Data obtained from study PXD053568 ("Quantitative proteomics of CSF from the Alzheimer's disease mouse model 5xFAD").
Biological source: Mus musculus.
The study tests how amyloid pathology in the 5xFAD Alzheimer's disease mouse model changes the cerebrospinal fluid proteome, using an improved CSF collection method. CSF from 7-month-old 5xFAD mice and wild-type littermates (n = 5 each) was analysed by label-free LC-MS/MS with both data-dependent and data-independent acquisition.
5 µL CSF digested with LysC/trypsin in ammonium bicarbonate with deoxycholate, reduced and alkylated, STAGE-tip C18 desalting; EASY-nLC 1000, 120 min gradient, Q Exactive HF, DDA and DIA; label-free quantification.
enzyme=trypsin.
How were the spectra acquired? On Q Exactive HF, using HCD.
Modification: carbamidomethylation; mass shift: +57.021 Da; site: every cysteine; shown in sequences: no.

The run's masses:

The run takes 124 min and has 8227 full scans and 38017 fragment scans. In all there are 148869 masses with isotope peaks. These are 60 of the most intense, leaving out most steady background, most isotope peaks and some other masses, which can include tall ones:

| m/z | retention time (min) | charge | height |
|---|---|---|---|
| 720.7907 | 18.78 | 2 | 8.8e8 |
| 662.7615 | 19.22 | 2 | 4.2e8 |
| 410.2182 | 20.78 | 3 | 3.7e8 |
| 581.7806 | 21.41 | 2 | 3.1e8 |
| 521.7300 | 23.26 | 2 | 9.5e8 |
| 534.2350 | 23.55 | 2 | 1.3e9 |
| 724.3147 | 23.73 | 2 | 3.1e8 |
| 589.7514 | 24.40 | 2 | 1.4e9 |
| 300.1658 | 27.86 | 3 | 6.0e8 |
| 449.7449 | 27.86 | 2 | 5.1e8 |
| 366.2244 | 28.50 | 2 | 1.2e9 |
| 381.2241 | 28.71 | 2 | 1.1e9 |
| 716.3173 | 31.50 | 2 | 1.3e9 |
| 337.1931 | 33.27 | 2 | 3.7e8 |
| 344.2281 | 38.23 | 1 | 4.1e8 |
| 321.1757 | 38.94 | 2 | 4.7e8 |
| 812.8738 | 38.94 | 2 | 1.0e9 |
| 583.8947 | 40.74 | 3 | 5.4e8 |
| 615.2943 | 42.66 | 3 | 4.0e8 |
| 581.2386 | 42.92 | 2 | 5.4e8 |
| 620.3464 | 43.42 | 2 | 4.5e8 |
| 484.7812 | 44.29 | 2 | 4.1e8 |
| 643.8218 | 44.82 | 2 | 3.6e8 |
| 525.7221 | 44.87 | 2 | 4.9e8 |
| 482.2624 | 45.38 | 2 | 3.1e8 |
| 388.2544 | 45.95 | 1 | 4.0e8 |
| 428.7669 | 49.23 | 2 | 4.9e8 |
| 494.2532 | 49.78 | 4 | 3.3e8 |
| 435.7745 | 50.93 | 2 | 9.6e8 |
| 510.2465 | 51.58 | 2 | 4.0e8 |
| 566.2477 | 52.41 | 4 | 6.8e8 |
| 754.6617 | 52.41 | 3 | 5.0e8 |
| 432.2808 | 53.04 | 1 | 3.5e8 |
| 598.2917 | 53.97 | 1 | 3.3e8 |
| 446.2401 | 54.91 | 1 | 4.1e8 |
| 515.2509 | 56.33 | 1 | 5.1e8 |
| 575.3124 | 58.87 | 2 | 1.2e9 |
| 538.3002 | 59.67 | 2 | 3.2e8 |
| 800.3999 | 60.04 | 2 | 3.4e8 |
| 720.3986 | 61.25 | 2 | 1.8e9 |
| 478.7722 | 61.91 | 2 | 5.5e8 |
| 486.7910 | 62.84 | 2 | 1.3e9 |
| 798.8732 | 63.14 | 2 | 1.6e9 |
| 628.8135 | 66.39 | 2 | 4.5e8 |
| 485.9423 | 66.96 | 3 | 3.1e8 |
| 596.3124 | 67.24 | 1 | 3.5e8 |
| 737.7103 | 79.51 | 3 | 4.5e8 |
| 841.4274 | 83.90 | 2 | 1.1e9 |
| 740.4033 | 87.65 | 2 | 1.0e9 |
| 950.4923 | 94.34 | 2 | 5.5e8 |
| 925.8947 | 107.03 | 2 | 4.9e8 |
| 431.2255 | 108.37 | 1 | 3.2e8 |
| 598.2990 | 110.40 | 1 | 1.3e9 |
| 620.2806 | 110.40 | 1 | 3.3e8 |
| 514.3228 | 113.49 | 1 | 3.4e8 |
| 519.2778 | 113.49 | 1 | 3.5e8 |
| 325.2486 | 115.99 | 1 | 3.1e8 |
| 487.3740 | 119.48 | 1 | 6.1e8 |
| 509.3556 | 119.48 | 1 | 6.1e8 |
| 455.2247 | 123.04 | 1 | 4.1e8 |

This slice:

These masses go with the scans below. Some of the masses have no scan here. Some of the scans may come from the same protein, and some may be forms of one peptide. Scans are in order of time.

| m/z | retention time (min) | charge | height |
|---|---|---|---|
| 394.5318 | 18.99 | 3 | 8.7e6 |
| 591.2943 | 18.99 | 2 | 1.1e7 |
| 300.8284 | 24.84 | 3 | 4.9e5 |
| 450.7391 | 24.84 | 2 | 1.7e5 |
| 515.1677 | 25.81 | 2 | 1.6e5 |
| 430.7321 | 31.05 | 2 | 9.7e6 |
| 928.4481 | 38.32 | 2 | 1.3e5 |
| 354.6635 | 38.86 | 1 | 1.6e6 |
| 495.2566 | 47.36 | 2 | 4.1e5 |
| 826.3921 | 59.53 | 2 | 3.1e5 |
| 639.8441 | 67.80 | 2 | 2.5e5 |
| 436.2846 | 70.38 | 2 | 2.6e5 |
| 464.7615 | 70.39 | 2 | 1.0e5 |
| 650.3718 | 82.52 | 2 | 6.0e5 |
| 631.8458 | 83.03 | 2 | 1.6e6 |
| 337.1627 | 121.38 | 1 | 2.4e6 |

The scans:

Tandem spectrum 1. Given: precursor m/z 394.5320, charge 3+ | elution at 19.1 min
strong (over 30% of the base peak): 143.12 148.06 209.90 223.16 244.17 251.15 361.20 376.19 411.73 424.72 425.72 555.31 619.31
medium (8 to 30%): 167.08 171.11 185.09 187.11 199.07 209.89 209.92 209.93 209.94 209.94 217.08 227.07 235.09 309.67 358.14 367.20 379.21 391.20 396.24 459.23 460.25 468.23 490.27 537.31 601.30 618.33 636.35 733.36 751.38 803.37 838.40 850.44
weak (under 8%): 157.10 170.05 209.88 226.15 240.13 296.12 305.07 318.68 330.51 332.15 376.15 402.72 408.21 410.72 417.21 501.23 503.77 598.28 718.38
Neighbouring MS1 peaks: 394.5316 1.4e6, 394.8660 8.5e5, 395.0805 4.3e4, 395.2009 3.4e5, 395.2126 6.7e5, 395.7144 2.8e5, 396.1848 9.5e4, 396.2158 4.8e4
Peptide: HIQKEDVPSE - 0.99
Protein: Alpha-S1-casein (CSN1S1, P02662, Bos taurus), a common contaminant
Labelled peaks: [(148.06, "y(1)"), (223.16, "a(2)"), (376.19, "b(6)²⁺"), (251.15, "b(2)"), (425.72, "b(7)²⁺"), (361.20, "b(3)-H2O"), (751.38, "b(6)"), (235.09, "y(2)"), (379.21, "b(3)"), (733.36, "b(6)-H2O"), (167.08, "int PS-H2O"), (185.09, "int PS"), (217.08, "y(2)-H2O"), (850.44, "b(7)"), (309.67, "b(5)-H2O²⁺"), (636.35, "b(5)"), (618.33, "b(5)-H2O"), (157.10, "int PS-CO"), (318.68, "b(5)²⁺"), (501.23, "int QKED"), (417.21, "b(7)-NH3²⁺"), (332.15, "y(3)")]

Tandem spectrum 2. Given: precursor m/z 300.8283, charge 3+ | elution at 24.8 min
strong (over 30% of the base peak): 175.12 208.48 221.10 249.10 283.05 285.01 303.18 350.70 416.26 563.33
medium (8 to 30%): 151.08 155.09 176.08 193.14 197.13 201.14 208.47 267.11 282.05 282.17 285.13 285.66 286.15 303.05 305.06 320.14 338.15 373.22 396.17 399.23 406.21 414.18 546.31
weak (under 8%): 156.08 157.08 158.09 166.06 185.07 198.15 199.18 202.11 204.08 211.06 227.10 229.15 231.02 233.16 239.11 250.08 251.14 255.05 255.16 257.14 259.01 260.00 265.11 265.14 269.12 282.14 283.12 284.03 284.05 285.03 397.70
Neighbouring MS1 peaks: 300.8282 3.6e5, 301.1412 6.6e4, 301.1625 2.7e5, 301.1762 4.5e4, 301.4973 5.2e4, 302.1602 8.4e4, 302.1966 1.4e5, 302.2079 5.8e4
Peptide: AEHFLQR - 0.98
Protein: Exostosin-like 2 (Extl2, Q9ES89)
Labelled peaks: [(563.33, "y(4)"), (416.26, "y(3)"), (303.18, "y(2)"), (175.12, "y(1)"), (350.70, "y(5)²⁺"), (286.15, "y(2)-NH3"), (396.17, "int EHF-H2O"), (282.17, "y(4)²⁺"), (406.21, "y(6)-H2O²⁺"), (338.15, "b(3)"), (546.31, "y(4)-NH3"), (414.18, "int EHF"), (320.14, "b(3)-H2O"), (399.23, "y(3)-NH3"), (158.09, "y(1)-NH3")]

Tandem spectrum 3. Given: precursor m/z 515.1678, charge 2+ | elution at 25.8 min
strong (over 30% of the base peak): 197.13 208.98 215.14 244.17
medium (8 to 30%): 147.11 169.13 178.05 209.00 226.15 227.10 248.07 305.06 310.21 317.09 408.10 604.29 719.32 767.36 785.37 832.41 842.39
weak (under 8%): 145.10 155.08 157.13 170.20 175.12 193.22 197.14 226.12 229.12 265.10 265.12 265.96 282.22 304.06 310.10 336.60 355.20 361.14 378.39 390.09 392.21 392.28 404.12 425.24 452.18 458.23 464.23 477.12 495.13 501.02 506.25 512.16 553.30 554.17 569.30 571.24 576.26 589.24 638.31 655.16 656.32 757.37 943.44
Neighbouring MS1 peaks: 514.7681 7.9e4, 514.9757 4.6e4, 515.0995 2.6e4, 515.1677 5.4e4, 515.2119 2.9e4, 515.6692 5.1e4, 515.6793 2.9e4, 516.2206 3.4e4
Peptide: SCCSCCPV - 0.75
Protein: Metallothionein-1 (Mt1, P02802) (or a close relative), if the peptide is right
Labelled peaks: [(197.13, "y(2)-H2O"), (215.14, "y(2)"), (408.10, "b(3)"), (248.07, "b(2)"), (477.12, "b(4)-H2O"), (495.13, "b(4)"), (655.16, "b(5)"), (390.09, "b(3)-H2O")]

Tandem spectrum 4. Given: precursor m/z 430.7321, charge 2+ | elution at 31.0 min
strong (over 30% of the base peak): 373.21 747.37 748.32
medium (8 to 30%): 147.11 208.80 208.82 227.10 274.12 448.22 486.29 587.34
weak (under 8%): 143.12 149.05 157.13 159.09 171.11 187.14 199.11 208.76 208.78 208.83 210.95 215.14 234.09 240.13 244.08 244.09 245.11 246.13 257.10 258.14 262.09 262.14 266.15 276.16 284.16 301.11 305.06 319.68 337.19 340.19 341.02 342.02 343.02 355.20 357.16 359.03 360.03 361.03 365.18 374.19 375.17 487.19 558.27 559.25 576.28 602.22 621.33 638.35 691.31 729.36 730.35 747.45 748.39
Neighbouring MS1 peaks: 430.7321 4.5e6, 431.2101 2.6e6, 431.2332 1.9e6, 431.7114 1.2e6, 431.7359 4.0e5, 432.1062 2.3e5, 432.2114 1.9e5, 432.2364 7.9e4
Peptide: GGIM(ox)LPEK - 0.60
Protein: 10 kDa heat shock protein, mitochondrial (Hspe1, Q64433), if the peptide is right
Labelled peaks: [(373.21, "y(3)"), (147.11, "y(1)"), (486.29, "y(4)"), (357.16, "b(4)-H2O"), (375.17, "b(4)"), (355.20, "y(3)-H2O"), (276.16, "y(2)"), (258.14, "y(2)-H2O"), (340.19, "int LPE")]

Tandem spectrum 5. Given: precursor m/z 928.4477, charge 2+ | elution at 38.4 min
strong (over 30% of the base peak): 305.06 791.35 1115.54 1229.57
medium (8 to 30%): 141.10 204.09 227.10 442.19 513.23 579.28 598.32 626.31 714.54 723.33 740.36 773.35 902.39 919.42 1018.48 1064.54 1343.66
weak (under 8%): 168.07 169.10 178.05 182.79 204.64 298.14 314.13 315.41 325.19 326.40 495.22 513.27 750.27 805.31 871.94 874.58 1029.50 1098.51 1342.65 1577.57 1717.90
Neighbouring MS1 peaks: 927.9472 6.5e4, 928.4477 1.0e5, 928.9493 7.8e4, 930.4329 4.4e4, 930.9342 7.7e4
Peptide: APESQINPVQPDSNSSGK with an M+1 precursor - 0.99
Protein: Low-density lipoprotein receptor-related protein 11 (Lrp11, Q8CB67)
Labelled peaks: [(791.35, "y(8)"), (1115.54, "y(11)"), (1229.57, "y(12)"), (513.23, "b(5)"), (740.36, "b(7)"), (1343.66, "y(13) iso1"), (626.31, "b(6)"), (902.39, "y(9)-NH3"), (1064.54, "b(10)"), (442.19, "int PESQ"), (141.10, "a(2)"), (598.32, "a(6)"), (579.28, "y(6)"), (919.42, "y(9)"), (227.10, "int PE"), (723.33, "b(7)-NH3"), (773.35, "y(8)-H2O"), (1018.48, "y(10)"), (1342.65, "y(13)"), (1098.51, "y(11)-NH3"), (314.13, "int PES"), (298.14, "b(3)"), (495.22, "b(5)-H2O"), (325.19, "int INP"), (169.10, "b(2)")]

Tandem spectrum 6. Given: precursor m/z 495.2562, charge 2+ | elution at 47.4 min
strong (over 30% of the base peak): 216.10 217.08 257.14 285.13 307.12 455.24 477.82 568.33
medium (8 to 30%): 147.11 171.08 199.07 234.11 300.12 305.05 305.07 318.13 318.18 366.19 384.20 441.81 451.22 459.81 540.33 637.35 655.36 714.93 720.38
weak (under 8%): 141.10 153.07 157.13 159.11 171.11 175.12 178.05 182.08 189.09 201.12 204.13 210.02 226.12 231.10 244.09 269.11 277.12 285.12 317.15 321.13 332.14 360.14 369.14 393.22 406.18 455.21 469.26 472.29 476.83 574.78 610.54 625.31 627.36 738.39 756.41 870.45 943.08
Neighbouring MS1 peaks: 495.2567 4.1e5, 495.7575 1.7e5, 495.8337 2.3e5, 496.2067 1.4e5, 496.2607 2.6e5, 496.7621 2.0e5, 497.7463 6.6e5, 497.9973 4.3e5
Peptide: HFVALSTNT - 0.99
Protein: Glucose-6-phosphate isomerase (Gpi, P06745)
Labelled peaks: [(455.24, "b(4)"), (217.08, "y(2)-NH3"), (285.13, "b(2)"), (216.10, "y(2)-H2O"), (568.33, "b(5)"), (257.14, "a(2)"), (366.19, "b(3)-H2O"), (384.20, "b(3)"), (637.35, "b(6)-H2O"), (318.13, "y(3)-NH3"), (171.08, "int ST-H2O"), (655.36, "b(6)"), (540.33, "a(5)"), (318.18, "int FVA"), (234.11, "y(2)"), (201.12, "int LS"), (189.09, "int ST"), (738.39, "b(7)-H2O"), (756.41, "b(7)"), (171.11, "int VA"), (870.45, "b(8)"), (317.15, "y(3)-H2O"), (627.36, "a(6)")]

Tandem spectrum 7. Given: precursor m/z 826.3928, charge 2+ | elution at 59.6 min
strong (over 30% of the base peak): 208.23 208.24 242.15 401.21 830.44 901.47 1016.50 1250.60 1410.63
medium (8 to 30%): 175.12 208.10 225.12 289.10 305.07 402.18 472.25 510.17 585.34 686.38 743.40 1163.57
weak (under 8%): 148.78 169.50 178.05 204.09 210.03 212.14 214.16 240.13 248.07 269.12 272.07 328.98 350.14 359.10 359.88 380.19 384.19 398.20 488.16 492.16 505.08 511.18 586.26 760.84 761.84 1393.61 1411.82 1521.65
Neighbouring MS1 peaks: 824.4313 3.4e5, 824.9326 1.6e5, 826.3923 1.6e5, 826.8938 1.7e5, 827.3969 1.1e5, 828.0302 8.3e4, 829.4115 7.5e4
Peptide: IQCSFDASGTLAPER - 0.99
Protein: Olfactomedin-like protein 3 (Olfml3, Q8BK62)
Labelled peaks: [(1410.63, "y(13)"), (401.21, "y(3)"), (242.15, "b(2)"), (1016.50, "y(10)"), (901.47, "y(9)"), (830.44, "y(8)"), (1250.60, "y(12)"), (743.40, "y(7)"), (472.25, "y(4)"), (1163.57, "y(11)"), (225.12, "b(2)-NH3"), (175.12, "y(1)"), (402.18, "b(3)"), (585.34, "y(5)"), (686.38, "y(6)"), (510.17, "int CSFD"), (289.10, "int QC"), (1393.61, "y(13)-NH3"), (760.84, "y(14)-H2O²⁺"), (248.07, "int CS"), (384.19, "y(3)-NH3"), (350.14, "int SFD"), (214.16, "a(2)")]

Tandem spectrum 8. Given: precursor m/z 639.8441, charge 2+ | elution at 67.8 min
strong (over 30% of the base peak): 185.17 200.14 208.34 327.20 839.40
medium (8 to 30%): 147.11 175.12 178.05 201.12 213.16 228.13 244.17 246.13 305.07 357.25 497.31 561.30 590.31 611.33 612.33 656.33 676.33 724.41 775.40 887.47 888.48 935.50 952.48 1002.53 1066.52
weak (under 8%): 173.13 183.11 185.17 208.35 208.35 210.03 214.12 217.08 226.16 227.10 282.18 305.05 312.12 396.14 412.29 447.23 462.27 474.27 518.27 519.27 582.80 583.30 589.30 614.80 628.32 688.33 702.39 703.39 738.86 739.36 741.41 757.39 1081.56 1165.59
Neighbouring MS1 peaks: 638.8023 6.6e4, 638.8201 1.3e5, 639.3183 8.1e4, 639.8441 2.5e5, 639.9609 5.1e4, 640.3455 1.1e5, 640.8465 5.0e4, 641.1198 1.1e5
Peptide: LVNIYDGM(ox)PLK - 0.98
Protein: Exostosin-like 2 (Extl2, Q9ES89)
Labelled peaks: [(185.17, "a(2)"), (839.40, "y(7)"), (327.20, "b(3)"), (1002.53, "y(9)-CH4SO"), (213.16, "b(2)"), (775.40, "b(7)"), (1066.52, "y(9)"), (357.25, "y(3)"), (888.48, "y(8)-CH4SO"), (676.33, "y(6)"), (147.11, "y(1)"), (561.30, "y(5)"), (612.33, "y(6)-CH4SO"), (952.48, "y(8)"), (497.31, "y(5)-CH4SO"), (583.30, "y(10)²⁺"), (1165.59, "y(10)"), (757.39, "b(7)-H2O")]

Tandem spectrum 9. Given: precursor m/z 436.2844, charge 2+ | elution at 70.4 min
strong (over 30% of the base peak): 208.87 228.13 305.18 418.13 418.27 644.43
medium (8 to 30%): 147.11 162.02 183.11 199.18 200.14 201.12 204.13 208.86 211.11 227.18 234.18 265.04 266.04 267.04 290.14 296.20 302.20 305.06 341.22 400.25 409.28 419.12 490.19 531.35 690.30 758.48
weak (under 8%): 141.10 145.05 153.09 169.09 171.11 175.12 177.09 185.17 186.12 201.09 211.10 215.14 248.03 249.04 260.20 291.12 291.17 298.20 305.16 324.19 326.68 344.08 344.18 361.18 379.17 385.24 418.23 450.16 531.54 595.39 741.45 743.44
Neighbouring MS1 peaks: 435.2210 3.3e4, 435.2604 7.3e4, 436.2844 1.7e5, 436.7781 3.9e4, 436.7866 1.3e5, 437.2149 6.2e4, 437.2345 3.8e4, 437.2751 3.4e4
Peptide: LNLLITGK - 0.99
Protein: Neurexophilin-1 (Nxph1, Q61200) (or a close relative)
Labelled peaks: [(305.18, "y(3)"), (228.13, "b(2)"), (418.27, "y(4)"), (644.43, "y(6)"), (341.22, "b(3)"), (531.35, "y(5)"), (758.48, "y(7)"), (204.13, "y(2)"), (211.11, "b(2)-NH3"), (227.18, "int LL"), (200.14, "a(2)"), (147.11, "y(1)"), (201.12, "y(4)-NH3²⁺"), (400.25, "y(4)-H2O"), (199.18, "int LL-CO"), (324.19, "b(3)-NH3"), (741.45, "y(7)-NH3"), (215.14, "int IT"), (186.12, "y(2)-H2O"), (385.24, "int LITG")]

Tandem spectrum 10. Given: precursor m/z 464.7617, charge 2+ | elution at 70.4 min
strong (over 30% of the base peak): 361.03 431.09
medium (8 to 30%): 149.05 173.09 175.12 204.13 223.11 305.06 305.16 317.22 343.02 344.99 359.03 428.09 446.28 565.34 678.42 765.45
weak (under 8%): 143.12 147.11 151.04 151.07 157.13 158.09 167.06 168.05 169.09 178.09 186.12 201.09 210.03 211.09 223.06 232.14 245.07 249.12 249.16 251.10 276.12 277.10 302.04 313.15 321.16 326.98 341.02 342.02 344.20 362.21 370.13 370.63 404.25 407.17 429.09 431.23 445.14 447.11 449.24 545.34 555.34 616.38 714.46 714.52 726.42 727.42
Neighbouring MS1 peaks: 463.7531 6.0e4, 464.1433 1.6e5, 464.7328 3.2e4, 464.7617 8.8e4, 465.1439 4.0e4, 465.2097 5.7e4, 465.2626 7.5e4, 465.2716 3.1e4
Peptide: YSITFIGK - 0.85
Protein: Spondin-2 (Spon2, Q8BMS2)
Labelled peaks: [(223.11, "a(2)"), (565.34, "y(5)"), (204.13, "y(2)"), (765.45, "y(7)"), (317.22, "y(3)"), (678.42, "y(6)"), (147.11, "y(1)"), (251.10, "b(2)"), (186.12, "y(2)-H2O")]

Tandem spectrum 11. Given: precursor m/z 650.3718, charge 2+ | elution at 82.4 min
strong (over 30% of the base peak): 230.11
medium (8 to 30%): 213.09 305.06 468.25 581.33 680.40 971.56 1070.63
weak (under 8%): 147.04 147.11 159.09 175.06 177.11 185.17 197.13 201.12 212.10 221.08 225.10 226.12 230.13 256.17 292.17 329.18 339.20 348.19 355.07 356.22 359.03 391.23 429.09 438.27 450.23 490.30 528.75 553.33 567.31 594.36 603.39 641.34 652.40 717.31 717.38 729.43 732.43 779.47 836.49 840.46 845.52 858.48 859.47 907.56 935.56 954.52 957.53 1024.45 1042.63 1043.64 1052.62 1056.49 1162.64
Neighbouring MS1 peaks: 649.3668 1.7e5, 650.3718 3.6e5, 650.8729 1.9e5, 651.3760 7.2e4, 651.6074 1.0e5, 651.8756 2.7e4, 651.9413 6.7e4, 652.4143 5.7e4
Peptide: YKVPQLEIVPN - 0.99
Protein: Alpha-S1-casein (CSN1S1, P02662, Bos taurus), a common contaminant
Labelled peaks: [(230.11, "y(2)"), (680.40, "int PQLEIV"), (213.09, "y(2)-NH3"), (468.25, "int PQLE"), (581.33, "int PQLEI"), (971.56, "b(8)"), (1070.63, "b(9)"), (226.12, "int PQ"), (858.48, "b(7)"), (391.23, "b(3)"), (339.20, "int PQL"), (292.17, "b(2)"), (329.18, "y(3)"), (729.43, "b(6)"), (1052.62, "b(9)-H2O"), (1043.64, "a(9) iso1"), (197.13, "int VP"), (1042.63, "a(9)"), (438.27, "int VPQL"), (840.46, "b(7)-H2O"), (212.10, "y(2)-H2O"), (356.22, "int LEI")]

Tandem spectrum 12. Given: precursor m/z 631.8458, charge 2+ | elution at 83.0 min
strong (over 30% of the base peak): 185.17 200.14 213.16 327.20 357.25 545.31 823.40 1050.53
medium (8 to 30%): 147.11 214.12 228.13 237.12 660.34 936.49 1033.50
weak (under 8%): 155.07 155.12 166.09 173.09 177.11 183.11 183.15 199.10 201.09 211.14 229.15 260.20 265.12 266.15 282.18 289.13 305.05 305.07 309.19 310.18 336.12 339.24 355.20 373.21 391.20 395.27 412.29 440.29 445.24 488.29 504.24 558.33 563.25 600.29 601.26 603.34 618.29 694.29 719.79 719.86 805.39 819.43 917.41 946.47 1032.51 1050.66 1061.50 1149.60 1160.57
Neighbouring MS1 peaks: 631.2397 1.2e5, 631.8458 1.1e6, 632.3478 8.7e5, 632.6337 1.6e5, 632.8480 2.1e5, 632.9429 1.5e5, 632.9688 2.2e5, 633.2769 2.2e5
Compared with scan 8, this peptide measures about 16.00 Da lighter. The peaks in common include scan 8's b(2), b(3), y(1) and y(3). Moved by the same mass: that scan's y(5) to 545.31, y(6) to 660.34, y(7) to 823.40, y(8) to 936.49, y(9) to 1050.53.
Peptide: LVNIYDGMPLK - 0.99
Protein: Exostosin-like 2 (Extl2, Q9ES89)
Labelled peaks: [(185.17, "a(2)"), (357.25, "y(3)"), (823.40, "y(7)"), (1050.53, "y(9)"), (327.20, "b(3)"), (213.16, "b(2)"), (200.14, "int NI-CO"), (545.31, "y(5)"), (660.34, "y(6)"), (936.49, "y(8)"), (147.11, "y(1)"), (228.13, "int NI"), (1033.50, "y(9)-NH3"), (214.12, "int VN"), (260.20, "y(2)"), (183.15, "int PL-CO"), (211.14, "int PL"), (412.29, "a(4)"), (336.12, "int YDG"), (339.24, "y(3)-H2O"), (1149.60, "y(10)"), (488.29, "y(4)"), (440.29, "b(4)"), (391.20, "int NIY"), (805.39, "y(7)-H2O"), (1032.51, "y(9)-H2O"), (310.18, "b(3)-NH3"), (309.19, "b(3)-H2O")]

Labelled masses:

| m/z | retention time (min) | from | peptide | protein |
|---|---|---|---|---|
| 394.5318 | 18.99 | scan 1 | HIQKEDVPSE | CSN1S1 of Bos taurus, a contaminant |
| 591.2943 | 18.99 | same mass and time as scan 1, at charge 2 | HIQKEDVPSE | CSN1S1 of Bos taurus, a contaminant |
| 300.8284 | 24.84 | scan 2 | AEHFLQR | Extl2 |
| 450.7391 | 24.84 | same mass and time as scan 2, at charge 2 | AEHFLQR | Extl2 |
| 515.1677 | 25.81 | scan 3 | SCCSCCPV (uncertain) | Mt1 (or a close relative), if the peptide is right |
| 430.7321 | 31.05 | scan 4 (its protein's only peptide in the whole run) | GGIM(ox)LPEK (uncertain) | Hspe1, if the peptide is right (rests on one peptide) |
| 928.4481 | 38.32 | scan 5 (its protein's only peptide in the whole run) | APESQINPVQPDSNSSGK with an M+1 precursor | Lrp11 (rests on one peptide) |
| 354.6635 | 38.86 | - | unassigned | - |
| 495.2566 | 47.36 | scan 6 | HFVALSTNT | Gpi |
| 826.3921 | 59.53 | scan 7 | IQCSFDASGTLAPER | Olfml3 |
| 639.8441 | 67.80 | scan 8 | LVNIYDGM(ox)PLK | Extl2 |
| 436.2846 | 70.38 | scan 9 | LNLLITGK | Nxph1 (or a close relative) |
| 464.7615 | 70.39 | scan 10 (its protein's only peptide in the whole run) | YSITFIGK | Spon2 (rests on one peptide) |
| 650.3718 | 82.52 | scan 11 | YKVPQLEIVPN | CSN1S1 of Bos taurus, a contaminant |
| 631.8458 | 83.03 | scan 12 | LVNIYDGMPLK | Extl2 |
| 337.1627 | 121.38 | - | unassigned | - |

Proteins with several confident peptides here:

- Scans 1 and 11: 2 peptides of Alpha-S1-casein (CSN1S1, P02662, Bos taurus), a common contaminant. These scans cover residues 95-104 and 119-129 of its 214 residues.
- Scans 2, 8 and 12: 2 peptides of Exostosin-like 2 (Extl2, Q9ES89). These scans cover residues 287-293 and 300-310 of its 330 residues.